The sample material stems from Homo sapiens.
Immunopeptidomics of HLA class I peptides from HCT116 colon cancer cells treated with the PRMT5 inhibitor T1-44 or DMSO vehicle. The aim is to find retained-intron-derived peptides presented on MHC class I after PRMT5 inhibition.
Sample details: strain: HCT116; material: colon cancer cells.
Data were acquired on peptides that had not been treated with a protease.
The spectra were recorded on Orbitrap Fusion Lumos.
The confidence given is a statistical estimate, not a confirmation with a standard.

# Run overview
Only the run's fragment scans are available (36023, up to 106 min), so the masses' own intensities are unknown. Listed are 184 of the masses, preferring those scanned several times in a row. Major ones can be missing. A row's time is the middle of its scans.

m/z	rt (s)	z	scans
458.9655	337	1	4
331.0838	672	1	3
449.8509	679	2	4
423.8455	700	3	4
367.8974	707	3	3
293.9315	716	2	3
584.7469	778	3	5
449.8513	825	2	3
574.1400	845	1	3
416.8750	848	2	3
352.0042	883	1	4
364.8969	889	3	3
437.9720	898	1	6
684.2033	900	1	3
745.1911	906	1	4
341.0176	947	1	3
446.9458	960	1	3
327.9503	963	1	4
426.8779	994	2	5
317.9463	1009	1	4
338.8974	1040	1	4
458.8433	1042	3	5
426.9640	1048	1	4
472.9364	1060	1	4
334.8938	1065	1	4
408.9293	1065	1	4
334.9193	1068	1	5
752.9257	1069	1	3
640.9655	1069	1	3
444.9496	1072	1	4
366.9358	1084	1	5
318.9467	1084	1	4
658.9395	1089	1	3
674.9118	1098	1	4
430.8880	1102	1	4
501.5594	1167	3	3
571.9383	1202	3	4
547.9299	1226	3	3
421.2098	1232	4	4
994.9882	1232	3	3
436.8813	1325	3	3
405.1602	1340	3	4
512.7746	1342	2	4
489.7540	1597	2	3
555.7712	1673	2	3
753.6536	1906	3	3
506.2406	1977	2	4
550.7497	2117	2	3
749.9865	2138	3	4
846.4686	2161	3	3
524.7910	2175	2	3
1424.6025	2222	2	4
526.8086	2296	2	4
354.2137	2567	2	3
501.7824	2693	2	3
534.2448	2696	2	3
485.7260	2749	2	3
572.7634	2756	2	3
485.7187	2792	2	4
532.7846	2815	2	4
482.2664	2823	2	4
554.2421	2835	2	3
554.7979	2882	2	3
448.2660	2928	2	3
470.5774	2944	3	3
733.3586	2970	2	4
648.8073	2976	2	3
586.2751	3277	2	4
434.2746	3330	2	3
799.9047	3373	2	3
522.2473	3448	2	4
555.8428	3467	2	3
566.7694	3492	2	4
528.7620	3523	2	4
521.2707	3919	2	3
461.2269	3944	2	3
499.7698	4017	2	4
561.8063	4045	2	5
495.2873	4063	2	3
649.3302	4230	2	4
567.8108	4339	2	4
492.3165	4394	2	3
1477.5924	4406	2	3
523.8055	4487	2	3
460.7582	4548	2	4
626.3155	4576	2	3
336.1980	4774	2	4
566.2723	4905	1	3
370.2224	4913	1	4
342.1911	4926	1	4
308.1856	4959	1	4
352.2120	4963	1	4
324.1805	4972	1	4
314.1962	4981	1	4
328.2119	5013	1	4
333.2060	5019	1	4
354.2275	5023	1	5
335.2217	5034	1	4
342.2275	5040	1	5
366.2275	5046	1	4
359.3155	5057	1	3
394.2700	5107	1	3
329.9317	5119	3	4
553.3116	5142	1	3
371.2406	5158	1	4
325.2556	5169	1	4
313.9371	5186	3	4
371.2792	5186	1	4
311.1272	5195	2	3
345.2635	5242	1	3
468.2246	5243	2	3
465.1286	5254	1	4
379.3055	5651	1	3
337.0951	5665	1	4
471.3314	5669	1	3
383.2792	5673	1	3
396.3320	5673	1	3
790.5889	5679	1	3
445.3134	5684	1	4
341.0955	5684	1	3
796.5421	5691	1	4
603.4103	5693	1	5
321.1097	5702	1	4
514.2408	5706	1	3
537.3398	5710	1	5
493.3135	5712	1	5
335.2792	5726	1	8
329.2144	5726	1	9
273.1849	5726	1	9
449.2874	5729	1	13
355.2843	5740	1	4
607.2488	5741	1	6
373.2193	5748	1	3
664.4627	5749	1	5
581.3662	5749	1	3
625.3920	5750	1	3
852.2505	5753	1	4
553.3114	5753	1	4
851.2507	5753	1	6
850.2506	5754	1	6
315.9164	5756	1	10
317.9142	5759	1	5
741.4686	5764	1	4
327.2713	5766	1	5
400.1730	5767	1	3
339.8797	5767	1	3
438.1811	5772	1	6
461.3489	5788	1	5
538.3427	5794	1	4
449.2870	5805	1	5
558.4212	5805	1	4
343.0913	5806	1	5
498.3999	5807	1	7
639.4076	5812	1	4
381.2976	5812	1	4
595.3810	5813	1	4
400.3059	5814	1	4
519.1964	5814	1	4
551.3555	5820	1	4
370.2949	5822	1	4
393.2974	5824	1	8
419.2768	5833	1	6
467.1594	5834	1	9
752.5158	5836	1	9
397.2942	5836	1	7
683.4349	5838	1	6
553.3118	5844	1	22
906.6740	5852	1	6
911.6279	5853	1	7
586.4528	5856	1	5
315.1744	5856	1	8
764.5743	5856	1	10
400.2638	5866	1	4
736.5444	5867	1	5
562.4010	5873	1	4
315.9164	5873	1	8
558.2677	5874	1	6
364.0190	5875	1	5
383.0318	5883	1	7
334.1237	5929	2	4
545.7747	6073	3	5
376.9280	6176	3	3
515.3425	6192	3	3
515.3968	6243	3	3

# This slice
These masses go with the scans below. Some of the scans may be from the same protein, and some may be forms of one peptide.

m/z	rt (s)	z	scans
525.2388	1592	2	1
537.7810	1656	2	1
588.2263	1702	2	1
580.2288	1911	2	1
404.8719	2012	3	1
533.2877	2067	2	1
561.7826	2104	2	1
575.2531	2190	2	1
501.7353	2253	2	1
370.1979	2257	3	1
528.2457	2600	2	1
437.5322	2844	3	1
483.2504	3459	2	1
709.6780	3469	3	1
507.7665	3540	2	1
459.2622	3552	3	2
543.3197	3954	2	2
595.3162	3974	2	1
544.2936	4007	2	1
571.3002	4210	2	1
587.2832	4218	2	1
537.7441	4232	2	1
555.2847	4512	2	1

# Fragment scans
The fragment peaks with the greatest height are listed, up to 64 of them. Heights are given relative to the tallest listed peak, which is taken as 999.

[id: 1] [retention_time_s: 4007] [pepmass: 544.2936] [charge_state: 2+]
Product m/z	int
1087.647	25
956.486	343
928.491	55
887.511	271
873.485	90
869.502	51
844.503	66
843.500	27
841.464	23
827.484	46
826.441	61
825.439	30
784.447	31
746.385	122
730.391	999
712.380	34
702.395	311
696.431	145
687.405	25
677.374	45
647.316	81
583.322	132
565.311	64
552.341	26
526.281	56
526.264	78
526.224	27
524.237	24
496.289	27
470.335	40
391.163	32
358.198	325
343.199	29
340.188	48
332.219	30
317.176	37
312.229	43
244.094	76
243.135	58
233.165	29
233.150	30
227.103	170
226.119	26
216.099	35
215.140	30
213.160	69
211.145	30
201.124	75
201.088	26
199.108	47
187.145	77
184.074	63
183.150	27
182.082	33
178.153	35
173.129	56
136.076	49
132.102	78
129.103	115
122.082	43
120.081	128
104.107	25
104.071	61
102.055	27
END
Peak annotations: 102.055: E immonium, 120.081: F immonium, 132.102: y1, 183.150: internal LP-CO, 199.108: internal PE-CO, 211.145: internal LP, 227.103: internal PE, 243.135: y2-H2O, 340.188: y3-H2O, 358.198: y3, 496.289: b4, 565.311: b5-H2O, 583.322: b5, 702.395: a6, 712.380: b6-H2O, 730.391: b6, 928.491: a8, 956.486: b8
Call: RLPESFPEL (prob. 98%)
Probably mixed in: NEFPEPIKL/2 at m/z 543.80, with 244.094: b2, 391.163: b3, 470.335: y4, 696.431: y6, 843.500: y7

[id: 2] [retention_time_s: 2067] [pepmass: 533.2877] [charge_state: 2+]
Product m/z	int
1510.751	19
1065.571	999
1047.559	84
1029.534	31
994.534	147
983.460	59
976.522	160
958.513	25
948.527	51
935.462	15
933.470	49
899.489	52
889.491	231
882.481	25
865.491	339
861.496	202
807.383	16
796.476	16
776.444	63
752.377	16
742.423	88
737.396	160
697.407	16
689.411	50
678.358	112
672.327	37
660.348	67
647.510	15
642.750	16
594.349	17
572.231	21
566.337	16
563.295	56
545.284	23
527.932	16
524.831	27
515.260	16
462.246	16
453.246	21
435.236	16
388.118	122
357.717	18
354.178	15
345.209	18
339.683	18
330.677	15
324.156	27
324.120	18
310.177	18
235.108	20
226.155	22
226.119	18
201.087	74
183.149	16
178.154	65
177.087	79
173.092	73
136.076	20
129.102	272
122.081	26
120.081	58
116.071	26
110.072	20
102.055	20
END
Peak annotations: 102.055: E immonium, 120.081: F immonium, 173.092: a2, 177.087: y2, 201.087: b2, 324.156: y3, 737.396: y7, 742.423: b7, 861.496: a8, 865.491: y8, 889.491: b8, 948.527: a9, 958.513: b9-H2O, 976.522: b9, 994.534: y9, 1065.571: parent
Call: AEKSRGLFSA (prob. 99%)

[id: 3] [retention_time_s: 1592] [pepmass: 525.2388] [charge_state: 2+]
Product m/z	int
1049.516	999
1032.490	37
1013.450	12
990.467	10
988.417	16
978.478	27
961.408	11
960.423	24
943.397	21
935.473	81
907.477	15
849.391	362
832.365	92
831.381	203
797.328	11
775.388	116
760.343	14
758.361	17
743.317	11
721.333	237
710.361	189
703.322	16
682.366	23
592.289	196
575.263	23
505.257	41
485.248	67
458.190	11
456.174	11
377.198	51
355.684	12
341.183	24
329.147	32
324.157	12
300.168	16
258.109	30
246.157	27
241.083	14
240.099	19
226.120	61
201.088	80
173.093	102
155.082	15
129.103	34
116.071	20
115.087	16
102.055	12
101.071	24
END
Peak annotations: 101.071: Q immonium, 102.055: E immonium, 173.093: a2, 201.088: b2, 240.099: internal EQ-H2O, 246.157: y2, 258.109: internal EQ, 329.147: b3, 377.198: y3, 458.190: b4, 505.257: y4, 575.263: y5-NH3, 592.289: y5, 703.322: y6-H2O, 721.333: y6, 831.381: y7-H2O, 832.365: y7-NH3, 849.391: y7, 943.397: b8-NH3, 960.423: b8, 961.408: y8-NH3
Call: AEQESQMRA (prob. 99%)

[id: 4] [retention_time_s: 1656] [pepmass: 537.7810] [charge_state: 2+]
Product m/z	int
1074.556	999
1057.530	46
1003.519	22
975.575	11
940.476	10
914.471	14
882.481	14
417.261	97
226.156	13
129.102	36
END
Peak annotations: 914.471: b7, 1074.556: parent
Call: REEELTRAA (prob. 60%)

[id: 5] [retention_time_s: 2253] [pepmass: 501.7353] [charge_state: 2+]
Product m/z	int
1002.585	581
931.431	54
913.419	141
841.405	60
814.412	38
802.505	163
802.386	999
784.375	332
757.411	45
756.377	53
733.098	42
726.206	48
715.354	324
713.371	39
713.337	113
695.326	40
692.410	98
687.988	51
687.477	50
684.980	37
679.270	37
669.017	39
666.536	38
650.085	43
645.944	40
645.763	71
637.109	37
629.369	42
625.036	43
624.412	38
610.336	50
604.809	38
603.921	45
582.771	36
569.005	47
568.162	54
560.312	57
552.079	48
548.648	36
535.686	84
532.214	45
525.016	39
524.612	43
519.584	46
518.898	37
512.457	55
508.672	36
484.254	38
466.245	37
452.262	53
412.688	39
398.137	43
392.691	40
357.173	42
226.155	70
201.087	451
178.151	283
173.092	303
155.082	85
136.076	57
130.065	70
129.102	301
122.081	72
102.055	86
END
Peak annotations: no ion series assigned
Call: no reliable match

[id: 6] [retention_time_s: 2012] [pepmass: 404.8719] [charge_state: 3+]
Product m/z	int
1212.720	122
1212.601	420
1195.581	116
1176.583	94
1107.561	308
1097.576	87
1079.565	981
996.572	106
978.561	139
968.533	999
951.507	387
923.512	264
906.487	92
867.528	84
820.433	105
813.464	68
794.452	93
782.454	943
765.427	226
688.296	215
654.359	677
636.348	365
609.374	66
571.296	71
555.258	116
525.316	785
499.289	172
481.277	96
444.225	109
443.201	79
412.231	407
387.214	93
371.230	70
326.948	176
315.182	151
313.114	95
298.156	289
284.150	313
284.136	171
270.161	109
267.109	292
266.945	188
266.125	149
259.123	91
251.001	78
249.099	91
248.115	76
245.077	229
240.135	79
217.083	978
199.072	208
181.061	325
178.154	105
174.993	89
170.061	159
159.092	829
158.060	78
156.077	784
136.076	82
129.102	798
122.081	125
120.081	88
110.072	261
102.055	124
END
Peak annotations: 102.055: E immonium, 110.072: H immonium, 156.077: y1, 159.092: W immonium, 217.083: a2, 245.077: b2, 266.125: y2-H2O, 267.109: y2-NH3, 284.136: y2, 315.182: internal WK, 371.230: internal KEL, 412.231: y3, 444.225: internal EWK, 499.289: internal ELKQ, 525.316: y4, 636.348: y5-H2O, 654.359: y5, 688.296: b5, 765.427: y6-NH3, 782.454: y6, 951.507: y7-NH3, 968.533: y7, 1079.565: y8-H2O, 1097.576: y8, 1212.601: parent
Call: DEWKELKQH (prob. 99%)

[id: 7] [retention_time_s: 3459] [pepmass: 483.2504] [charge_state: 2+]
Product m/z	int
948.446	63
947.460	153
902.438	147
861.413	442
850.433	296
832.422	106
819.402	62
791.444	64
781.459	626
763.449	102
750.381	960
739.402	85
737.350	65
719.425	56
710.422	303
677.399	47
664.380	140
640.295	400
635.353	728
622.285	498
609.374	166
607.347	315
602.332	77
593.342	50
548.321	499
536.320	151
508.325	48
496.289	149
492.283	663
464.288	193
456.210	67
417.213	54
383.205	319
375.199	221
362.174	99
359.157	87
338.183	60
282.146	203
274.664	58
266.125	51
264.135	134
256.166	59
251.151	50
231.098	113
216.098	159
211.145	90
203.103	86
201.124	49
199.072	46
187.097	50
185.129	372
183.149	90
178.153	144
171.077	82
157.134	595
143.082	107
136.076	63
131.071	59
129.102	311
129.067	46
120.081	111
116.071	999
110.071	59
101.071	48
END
Peak annotations: 101.071: Q immonium, 116.071: y1, 203.103: a2, 211.145: y2-H2O, 231.098: b2, 264.135: internal PPS-H2O, 282.146: internal PPS, 359.157: b3, 456.210: b4, 492.283: y5-H2O, 607.347: y6, 622.285: b6-H2O, 640.295: b6, 737.350: b7, 832.422: b8-H2O, 850.433: b8
Call: TEQPPSPLP (prob. 99%)

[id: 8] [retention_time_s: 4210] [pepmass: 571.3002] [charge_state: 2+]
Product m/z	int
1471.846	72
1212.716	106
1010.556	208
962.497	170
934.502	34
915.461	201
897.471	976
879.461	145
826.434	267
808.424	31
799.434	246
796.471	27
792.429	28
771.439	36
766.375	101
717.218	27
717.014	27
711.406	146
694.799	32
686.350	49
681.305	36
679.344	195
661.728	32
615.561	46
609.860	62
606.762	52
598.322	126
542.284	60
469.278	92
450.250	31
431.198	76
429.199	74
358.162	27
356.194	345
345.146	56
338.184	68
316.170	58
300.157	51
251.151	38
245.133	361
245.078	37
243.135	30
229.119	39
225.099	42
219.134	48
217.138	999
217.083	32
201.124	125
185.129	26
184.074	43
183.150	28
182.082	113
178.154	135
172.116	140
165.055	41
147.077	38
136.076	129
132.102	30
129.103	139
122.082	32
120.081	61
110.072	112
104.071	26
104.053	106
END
Peak annotations: 104.053: M immonium, 110.072: H immonium, 132.102: y1, 185.129: internal LA, 201.124: y2-H2O, 217.138: a2, 219.134: y2, 225.099: internal HS, 229.119: internal DI, 243.135: internal IE, 245.133: b2, 251.151: internal IH, 300.157: internal LAD, 316.170: b3, 338.184: y3-H2O, 356.194: y3, 358.162: internal DIE, 429.199: internal ADIE, 431.198: b4, 469.278: y4, 598.322: y5, 711.406: y6, 808.424: y7-H2O, 826.434: y7, 879.461: y8-H2O, 897.471: y8, 1010.556: y9
Call: MLADIEIHSI (prob. 99%)

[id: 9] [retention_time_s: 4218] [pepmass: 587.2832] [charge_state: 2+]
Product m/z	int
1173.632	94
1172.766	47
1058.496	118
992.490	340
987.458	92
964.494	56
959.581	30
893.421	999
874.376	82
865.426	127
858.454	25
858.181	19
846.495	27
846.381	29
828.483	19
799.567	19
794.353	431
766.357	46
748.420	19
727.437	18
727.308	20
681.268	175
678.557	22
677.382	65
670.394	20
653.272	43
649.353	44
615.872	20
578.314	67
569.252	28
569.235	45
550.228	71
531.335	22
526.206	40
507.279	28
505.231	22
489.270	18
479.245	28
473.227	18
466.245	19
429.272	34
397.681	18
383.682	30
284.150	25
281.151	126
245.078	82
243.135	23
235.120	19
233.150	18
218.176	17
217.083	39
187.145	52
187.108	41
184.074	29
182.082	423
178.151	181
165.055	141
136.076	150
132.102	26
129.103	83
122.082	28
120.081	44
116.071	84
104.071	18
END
Peak annotations: 136.076: Y immonium, 182.082: y1, 217.083: a2, 235.120: internal PH, 245.078: b2, 281.151: y2, 397.681: b7 2+, 479.245: internal PHML, 550.228: b5, 578.314: internal PHMLV, 653.272: a6, 677.382: internal PHMLVV, 681.268: b6, 766.357: a7, 794.353: b7, 858.454: y7, 865.426: a8, 893.421: b8, 964.494: a9, 992.490: b9
Call: DEAPHMLVVY (prob. 99%)

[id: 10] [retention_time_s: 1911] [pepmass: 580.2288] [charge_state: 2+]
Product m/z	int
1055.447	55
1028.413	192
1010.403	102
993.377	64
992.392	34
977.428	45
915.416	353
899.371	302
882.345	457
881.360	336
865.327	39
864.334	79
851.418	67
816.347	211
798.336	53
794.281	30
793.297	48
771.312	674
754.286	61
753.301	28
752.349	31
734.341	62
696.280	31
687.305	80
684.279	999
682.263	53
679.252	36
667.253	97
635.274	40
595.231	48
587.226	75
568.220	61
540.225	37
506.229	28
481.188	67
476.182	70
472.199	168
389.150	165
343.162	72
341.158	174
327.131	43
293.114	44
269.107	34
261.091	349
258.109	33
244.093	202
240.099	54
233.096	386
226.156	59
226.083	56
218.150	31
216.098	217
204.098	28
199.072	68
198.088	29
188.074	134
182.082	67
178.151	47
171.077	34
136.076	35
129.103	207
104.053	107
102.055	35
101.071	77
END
Peak annotations: 101.071: Q immonium, 102.055: E immonium, 104.053: M immonium, 198.088: internal QS-H2O, 204.098: y2, 216.098: internal QS, 233.096: a2, 240.099: internal EQ-H2O, 258.109: internal EQ, 261.091: b2, 269.107: internal MH, 341.158: y3, 389.150: b3, 472.199: y4, 476.182: b4, 481.188: internal PDMH, 587.226: y5, 595.231: internal PDMHN, 667.253: y6-NH3, 684.279: y6, 753.301: y7-H2O, 754.286: y7-NH3, 771.312: y7, 881.360: y8-H2O, 882.345: y8-NH3, 899.371: y8, 1010.403: y9-H2O, 1028.413: y9
Call: MEQSPDMHNA (prob. 99%)
Probably mixed in: NEVEKTM[+15.9949]EY/2 at m/z 579.75, with 182.082: y1, 244.093: b2, 343.162: b3, 687.305: y5, 816.347: y6, 915.416: y7, 977.428: b8

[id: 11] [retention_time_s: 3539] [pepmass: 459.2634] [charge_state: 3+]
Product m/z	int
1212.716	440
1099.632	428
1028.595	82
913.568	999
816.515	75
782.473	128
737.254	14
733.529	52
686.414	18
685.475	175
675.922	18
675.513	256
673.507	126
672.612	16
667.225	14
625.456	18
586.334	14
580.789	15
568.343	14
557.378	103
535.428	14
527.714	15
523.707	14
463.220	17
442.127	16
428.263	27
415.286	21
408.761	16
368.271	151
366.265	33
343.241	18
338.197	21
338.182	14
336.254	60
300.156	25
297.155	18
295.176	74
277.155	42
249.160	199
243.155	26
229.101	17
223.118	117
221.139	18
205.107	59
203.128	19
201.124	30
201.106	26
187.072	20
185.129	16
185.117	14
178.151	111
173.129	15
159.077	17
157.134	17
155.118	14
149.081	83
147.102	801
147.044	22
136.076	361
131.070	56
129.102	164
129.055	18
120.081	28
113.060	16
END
Peak annotations: 136.076: Y immonium, 157.134: internal LA-CO, 159.077: internal AD-CO, 185.129: internal LA, 187.072: internal AD, 201.106: internal PM-CO, 229.101: internal PM, 249.160: a2, 277.155: b2, 300.156: internal LAD, 343.241: y6 2+, 408.761: y7 2+, 463.220: b4, 557.378: y5, 685.475: y6, 816.515: y7, 913.568: y8, 1028.595: y9, 1099.632: y10, 1212.716: y11
Call: YLADPMKARVVL (prob. 99%)

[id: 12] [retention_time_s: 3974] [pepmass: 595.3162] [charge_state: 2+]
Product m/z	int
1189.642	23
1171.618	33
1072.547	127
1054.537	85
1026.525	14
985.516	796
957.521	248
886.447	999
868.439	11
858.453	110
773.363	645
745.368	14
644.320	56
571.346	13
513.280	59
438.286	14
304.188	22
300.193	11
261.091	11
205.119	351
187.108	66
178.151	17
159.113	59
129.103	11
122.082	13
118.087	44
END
Peak annotations: 118.087: y1, 187.108: y2-H2O, 205.119: y2, 261.091: internal ME, 300.193: internal LVS, 304.188: y3, 513.280: b4, 644.320: b5, 745.368: a6, 773.363: b6, 858.453: a7, 868.439: b7-H2O, 886.447: b7, 957.521: a8, 985.516: b8, 1054.537: b9-H2O, 1072.547: b9
Call: RQLDMELVSV (prob. 99%)

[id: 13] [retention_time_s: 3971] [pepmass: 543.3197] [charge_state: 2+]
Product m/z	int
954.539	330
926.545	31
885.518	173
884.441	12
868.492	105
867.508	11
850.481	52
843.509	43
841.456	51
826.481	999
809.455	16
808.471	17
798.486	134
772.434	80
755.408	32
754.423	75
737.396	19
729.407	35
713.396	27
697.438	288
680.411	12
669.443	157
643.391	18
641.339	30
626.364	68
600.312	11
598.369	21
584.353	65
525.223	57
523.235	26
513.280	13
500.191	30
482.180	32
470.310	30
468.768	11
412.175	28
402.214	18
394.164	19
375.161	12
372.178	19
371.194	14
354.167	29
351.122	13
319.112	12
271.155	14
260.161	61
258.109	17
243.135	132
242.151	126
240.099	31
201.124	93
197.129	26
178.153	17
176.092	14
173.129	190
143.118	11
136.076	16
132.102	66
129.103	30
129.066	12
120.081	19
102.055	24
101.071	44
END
Peak annotations: 101.071: Q immonium, 102.055: E immonium, 132.102: y1, 173.129: a2, 201.124: b2, 240.099: internal EQ-H2O, 242.151: y2-H2O, 243.135: y2-NH3, 258.109: internal EQ, 260.161: y2, 371.194: y3-H2O, 372.178: y3-NH3, 468.768: b8-H2O 2+, 470.310: b4, 513.280: internal RNLE, 584.353: b5, 669.443: a6, 680.411: b6-NH3, 697.438: b6, 754.423: y6-H2O, 755.408: y6-NH3, 772.434: y6, 798.486: a7, 808.471: b7-H2O, 809.455: b7-NH3, 826.481: b7, 867.508: y7-H2O, 868.492: y7-NH3, 885.518: y7, 926.545: a8, 954.539: b8
Call: SLIRNLEQL (prob. 99%)

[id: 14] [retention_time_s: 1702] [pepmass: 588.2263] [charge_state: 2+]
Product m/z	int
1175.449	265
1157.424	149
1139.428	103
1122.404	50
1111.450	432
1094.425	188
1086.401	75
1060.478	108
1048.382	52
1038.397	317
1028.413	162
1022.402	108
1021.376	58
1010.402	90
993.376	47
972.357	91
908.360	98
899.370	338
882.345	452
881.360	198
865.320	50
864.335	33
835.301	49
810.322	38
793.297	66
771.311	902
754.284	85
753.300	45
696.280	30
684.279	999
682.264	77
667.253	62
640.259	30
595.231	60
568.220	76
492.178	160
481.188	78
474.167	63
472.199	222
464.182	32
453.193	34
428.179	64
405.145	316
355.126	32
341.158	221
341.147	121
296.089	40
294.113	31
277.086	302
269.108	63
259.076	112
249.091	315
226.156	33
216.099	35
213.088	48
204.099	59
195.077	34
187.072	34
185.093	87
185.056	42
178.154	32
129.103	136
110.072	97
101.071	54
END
Compared with scan 10, the neutral mass is about 16.00 Da heavier. Recurring here: that scan's y2, y3, y4, y6, y7, y8 and y9. Moved by the same mass: scan 10's b2 to 277.086, b3 to 405.145, b4 to 492.178.
Peak annotations: 101.071: Q immonium, 110.072: H immonium, 185.093: internal SP, 187.072: y2-NH3, 204.099: y2, 213.088: b2-CH4SO, 216.099: internal QS, 249.091: a2, 259.076: b2-H2O, 269.108: internal MH, 277.086: b2, 294.113: y5 2+, 341.147: b3-CH4SO, 341.158: y3, 405.145: b3, 428.179: b4-CH4SO, 464.182: a4, 472.199: y4, 474.167: b4-H2O, 481.188: internal PDMH, 492.178: b4, 595.231: internal PDMHN, 640.259: b6-CH4SO, 667.253: y6-NH3, 684.279: y6, 753.300: y7-H2O, 754.284: y7-NH3, 771.311: y7, 835.301: b7, 881.360: y8-H2O, 882.345: y8-NH3, 899.370: y8, 908.360: b8-CH4SO, 972.357: b8, 1010.402: y9-H2O, 1022.402: b9-CH4SO, 1028.413: y9, 1086.401: b9, 1175.449: parent
Call: M[+15.9949]EQSPDMHNA (prob. 99%)

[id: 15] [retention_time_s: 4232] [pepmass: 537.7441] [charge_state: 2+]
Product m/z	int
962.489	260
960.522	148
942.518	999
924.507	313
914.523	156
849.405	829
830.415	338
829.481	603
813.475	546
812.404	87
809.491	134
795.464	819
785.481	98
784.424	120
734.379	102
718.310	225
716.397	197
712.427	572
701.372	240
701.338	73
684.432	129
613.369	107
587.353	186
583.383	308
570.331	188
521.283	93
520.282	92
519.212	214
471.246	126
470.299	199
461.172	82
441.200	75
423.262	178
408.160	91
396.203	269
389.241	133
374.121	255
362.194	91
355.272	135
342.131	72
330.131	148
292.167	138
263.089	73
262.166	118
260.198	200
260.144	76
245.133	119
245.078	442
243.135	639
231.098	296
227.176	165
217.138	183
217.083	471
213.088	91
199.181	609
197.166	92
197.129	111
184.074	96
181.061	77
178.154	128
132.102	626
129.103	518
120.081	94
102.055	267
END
Peak annotations: 102.055: E immonium, 120.081: F immonium, 132.102: y1, 217.083: a2, 245.078: b2, 260.198: y2, 374.121: b3, 423.262: y3, 570.331: y4, 701.372: y5, 812.404: y6-H2O, 830.415: y6
Call: DEEMFYKL (prob. 99%)

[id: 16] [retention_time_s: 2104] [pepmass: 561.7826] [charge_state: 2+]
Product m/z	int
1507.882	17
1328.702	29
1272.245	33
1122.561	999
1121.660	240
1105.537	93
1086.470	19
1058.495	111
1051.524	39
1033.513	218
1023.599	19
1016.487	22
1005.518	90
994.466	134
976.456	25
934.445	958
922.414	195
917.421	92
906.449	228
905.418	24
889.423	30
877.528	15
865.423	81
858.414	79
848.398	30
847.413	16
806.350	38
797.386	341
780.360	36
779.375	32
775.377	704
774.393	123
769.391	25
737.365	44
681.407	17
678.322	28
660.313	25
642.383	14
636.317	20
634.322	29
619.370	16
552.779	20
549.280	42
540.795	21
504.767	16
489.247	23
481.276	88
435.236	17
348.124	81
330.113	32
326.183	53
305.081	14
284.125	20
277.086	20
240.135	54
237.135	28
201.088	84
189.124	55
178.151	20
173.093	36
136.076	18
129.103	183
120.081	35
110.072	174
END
Peak annotations: 110.072: H immonium, 120.081: F immonium, 136.076: Y immonium, 189.124: y2, 240.135: b2-H2O, 326.183: y3, 489.247: y4, 552.779: parent-H2O 2+, 634.322: b5, 636.317: y5, 737.365: y6, 769.391: a6, 779.375: b6-H2O, 780.360: b6-NH3, 797.386: b6, 847.413: y7-H2O, 848.398: y7-NH3, 865.423: y7, 906.449: a7, 917.421: b7-NH3, 934.445: b7, 976.456: y8-H2O, 994.466: y8, 1005.518: a8, 1016.487: b8-NH3, 1033.513: b8, 1122.561: parent
Call: KEQTFYHVA (prob. 99%)

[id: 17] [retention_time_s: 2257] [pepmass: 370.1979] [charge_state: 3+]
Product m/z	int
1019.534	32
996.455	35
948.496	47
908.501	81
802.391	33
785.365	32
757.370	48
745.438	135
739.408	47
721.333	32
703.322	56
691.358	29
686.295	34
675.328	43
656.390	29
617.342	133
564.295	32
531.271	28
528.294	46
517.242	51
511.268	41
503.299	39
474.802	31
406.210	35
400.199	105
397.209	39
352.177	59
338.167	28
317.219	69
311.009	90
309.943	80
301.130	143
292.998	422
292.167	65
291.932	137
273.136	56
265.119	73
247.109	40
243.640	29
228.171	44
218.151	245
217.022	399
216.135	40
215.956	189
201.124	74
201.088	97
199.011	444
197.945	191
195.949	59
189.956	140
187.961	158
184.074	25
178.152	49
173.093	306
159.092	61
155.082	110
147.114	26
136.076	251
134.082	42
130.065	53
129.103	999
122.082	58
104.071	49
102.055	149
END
Peak annotations: 102.055: E immonium, 136.076: Y immonium, 159.092: W immonium, 173.093: a2, 201.088: b2, 201.124: y2-NH3, 218.151: y2, 243.640: y4-NH3 2+, 317.219: y3, 400.199: internal NWV, 406.210: internal YKN, 503.299: y4, 528.294: internal KNWV, 617.342: y5, 745.438: y6, 908.501: y7, 1019.534: b8
Call: AEYKNWVKA (prob. 99%)

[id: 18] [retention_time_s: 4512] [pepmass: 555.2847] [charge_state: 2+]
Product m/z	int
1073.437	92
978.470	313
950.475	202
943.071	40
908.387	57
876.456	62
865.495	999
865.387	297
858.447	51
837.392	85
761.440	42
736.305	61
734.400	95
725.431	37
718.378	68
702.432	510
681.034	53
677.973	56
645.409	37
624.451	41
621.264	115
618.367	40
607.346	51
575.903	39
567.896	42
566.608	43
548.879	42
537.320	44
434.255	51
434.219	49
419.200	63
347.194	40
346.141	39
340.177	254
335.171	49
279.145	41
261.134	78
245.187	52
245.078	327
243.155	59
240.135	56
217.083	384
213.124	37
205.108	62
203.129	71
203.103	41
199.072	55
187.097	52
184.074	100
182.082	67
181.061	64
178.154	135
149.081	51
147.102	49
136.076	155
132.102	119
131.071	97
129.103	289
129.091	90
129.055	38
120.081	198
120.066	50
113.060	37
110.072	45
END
Peak annotations: 120.081: F immonium, 132.102: y1, 136.076: Y immonium, 217.083: a2, 245.078: b2, 245.187: y2, 621.264: b5, 645.409: y5, 702.432: y6, 837.392: a7, 865.387: b7, 865.495: y7, 950.475: a8, 978.470: b8
Call: DEYGRPFLI (prob. 99%)

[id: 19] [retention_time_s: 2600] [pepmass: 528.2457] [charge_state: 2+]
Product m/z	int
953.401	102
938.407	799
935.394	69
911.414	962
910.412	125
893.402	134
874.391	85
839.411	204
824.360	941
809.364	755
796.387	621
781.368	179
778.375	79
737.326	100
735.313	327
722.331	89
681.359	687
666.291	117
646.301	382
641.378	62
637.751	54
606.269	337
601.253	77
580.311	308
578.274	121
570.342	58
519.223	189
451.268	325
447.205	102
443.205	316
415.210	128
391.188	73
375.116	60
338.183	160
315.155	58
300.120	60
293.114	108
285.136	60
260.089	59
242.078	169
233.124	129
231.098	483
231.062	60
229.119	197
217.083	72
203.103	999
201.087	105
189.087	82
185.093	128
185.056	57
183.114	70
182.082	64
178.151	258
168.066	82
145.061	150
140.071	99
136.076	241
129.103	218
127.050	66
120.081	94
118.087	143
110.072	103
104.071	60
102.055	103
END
Peak annotations: 102.055: E immonium, 118.087: y1, 136.076: Y immonium, 189.087: a2, 217.083: b2, 229.119: y2-H2O, 646.301: b6, 781.368: a7, 809.364: b7, 839.411: y7, 910.412: a8, 938.407: b8
Call: SEMRAAYEV (prob. 95%)
Probably mixed in: GSDDTELRY/2 at m/z 528.24, with 145.061: b2, 182.082: y1, 260.089: b3, 338.183: y2, 375.116: b4, 451.268: y3, 580.311: y4, 681.359: y5, 796.387: y6, 874.391: b8, 911.414: y7

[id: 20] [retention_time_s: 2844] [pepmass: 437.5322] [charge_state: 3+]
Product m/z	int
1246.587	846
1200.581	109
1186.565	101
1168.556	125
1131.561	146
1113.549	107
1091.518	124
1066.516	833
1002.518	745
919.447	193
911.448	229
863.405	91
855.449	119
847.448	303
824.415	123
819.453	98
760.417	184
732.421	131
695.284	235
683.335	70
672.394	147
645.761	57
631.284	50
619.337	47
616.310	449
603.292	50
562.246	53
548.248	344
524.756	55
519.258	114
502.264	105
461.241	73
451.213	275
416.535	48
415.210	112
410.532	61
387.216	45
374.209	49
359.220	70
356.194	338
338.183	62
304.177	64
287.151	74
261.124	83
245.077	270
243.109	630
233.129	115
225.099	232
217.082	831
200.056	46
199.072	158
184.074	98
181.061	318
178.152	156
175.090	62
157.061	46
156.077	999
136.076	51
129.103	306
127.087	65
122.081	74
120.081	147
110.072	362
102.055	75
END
Peak annotations: 102.055: E immonium, 110.072: H immonium, 120.081: F immonium, 136.076: Y immonium, 156.077: y1, 217.082: a2, 225.099: y2-H2O, 233.129: internal PY-CO, 243.109: y2, 245.077: b2, 261.124: internal PY, 304.177: internal FR, 338.183: y3-H2O, 356.194: y3, 374.209: internal PYL, 451.213: internal FRM[+15.9949], 461.241: internal PYLS, 519.258: y4, 524.756: y8-H2O 2+, 548.248: b4, 616.310: y5, 631.284: b5-CH4SO, 695.284: b5, 855.449: y7-CH4SO, 919.447: y7, 1002.518: y8-CH4SO, 1066.516: y8, 1091.518: b9-CH4SO, 1131.561: y9-CH4SO
Call: DEFRM[+15.9949]PYLSH (prob. 99%)

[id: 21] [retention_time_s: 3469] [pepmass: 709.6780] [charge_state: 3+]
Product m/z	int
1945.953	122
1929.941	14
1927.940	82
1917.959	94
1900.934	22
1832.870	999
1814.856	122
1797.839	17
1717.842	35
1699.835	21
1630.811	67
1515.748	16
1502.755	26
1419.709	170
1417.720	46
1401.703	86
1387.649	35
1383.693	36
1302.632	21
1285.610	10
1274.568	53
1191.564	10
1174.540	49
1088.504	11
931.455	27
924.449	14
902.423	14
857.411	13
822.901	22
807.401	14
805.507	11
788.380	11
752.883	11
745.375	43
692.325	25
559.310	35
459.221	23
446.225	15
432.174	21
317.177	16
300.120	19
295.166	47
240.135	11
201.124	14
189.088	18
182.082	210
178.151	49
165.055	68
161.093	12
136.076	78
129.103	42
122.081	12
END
Peak annotations: 136.076: Y immonium, 161.093: a2, 182.082: y1, 189.088: b2, 201.124: internal VT, 295.166: y2, 300.120: b3-H2O, 432.174: internal TQSD, 446.225: b4, 559.310: b5, 745.375: b7, 931.455: b8, 1174.540: b10, 1285.610: b11-NH3, 1302.632: b11, 1383.693: b12-H2O, 1401.703: b12, 1502.755: b13, 1630.811: b14, 1699.835: b15-H2O, 1717.842: b15, 1814.856: b16-H2O, 1832.870: b16, 1917.959: a17, 1927.940: b17-H2O, 1945.953: b17
Call: TSEKLGEWNEKVTQSDLY (prob. 99%)

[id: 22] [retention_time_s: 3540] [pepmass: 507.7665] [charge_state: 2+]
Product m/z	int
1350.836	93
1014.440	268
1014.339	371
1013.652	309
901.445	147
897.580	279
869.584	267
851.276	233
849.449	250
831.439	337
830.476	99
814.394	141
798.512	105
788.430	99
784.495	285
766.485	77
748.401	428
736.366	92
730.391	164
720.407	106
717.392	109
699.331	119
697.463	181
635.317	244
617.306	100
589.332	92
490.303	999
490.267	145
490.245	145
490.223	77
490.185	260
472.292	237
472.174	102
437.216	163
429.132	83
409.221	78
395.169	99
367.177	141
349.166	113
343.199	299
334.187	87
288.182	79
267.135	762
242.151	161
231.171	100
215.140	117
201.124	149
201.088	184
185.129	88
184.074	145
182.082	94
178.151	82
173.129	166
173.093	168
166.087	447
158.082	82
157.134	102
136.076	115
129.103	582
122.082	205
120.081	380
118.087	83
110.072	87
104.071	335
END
Peak annotations: 110.072: H immonium, 120.081: F immonium, 157.134: a2, 166.087: y1, 185.129: b2, 267.135: y2, 409.221: a4, 437.216: b4, 617.306: b6-H2O, 635.317: b6, 720.407: a7, 730.391: b7-H2O, 748.401: b7, 831.439: b8-H2O, 849.449: b8, 901.445: y8
Call: IADHPTLTF (prob. 99%)

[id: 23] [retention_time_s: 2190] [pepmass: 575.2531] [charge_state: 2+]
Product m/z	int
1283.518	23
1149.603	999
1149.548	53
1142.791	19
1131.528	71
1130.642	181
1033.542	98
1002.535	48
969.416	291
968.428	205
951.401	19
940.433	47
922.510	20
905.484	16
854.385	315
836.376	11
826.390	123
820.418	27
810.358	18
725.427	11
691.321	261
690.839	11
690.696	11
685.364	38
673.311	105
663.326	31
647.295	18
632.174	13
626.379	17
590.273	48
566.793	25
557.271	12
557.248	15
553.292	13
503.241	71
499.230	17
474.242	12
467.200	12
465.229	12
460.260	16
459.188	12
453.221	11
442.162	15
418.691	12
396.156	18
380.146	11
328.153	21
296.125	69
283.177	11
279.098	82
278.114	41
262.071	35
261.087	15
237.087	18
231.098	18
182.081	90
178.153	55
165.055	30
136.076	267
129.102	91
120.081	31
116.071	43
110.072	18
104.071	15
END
Peak annotations: 136.076: Y immonium, 182.081: y1, 278.114: y2-H2O, 279.098: y2-NH3, 296.125: y2, 418.691: b7-H2O 2+, 442.162: y3-NH3, 459.188: y3, 503.241: b4, 590.273: b5, 663.326: a6, 673.311: b6-H2O, 691.321: b6, 826.390: a7, 836.376: b7-H2O, 854.385: b7, 940.433: a8, 951.401: b8-NH3, 968.428: b8
Call: SRMQSTYNY (prob. 99%)

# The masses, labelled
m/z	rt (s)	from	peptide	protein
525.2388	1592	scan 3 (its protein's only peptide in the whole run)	AEQESQMRA	GET1 (rests on one peptide)
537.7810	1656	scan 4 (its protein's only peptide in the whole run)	REEELTRAA (uncertain)	MAP3K11 (or a close relative), if the peptide is right (rests on one peptide)
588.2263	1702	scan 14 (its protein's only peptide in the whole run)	M[+15.9949]EQSPDMHNA	SOX11 (or a close relative) (rests on one peptide)
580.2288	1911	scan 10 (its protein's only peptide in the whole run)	MEQSPDMHNA	SOX11 (or a close relative) (rests on one peptide)
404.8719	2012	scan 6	DEWKELKQH	GLE1
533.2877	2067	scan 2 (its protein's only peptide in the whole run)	AEKSRGLFSA	ZRANB2 (rests on one peptide)
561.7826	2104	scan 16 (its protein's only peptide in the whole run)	KEQTFYHVA	TXNDC11 (rests on one peptide)
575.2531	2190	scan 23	SRMQSTYNY	STAU1
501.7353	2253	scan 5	unknown	-
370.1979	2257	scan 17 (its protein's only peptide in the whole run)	AEYKNWVKA	CXorf38 (rests on one peptide)
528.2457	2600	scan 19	SEMRAAYEV	STXBP2
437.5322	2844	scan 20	DEFRM[+15.9949]PYLSH	STAU1
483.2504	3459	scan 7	TEQPPSPLP	TMEM131
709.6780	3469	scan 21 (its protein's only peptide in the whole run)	TSEKLGEWNEKVTQSDLY	TPD52L2 (rests on one peptide)
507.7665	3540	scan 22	IADHPTLTF	SNX7
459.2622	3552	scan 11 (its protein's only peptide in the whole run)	YLADPMKARVVL	SRP9 (rests on one peptide)
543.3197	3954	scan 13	SLIRNLEQL	STXBP2
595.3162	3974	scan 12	RQLDMELVSV	RCOR1
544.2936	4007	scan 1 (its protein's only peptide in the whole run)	RLPESFPEL	LRRC1 (rests on one peptide)
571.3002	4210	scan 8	MLADIEIHSI	PHKA1
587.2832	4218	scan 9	DEAPHMLVVY	OSBPL10
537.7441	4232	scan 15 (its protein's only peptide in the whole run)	DEEMFYKL	FERMT2 (rests on one peptide)
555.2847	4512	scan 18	DEYGRPFLI	CCT5

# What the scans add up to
- Scans 13 and 19: 2 peptides of Syntaxin-binding protein 2 (STXBP2, Q15833). These scans cover residues 436-444 and 545-553 of its 593 residues.
- Scans 20 and 23: 2 peptides of Double-stranded RNA-binding protein Staufen homolog 1 (STAU1, O95793). These scans cover residues 97-105 and 401-410 of its 577 residues.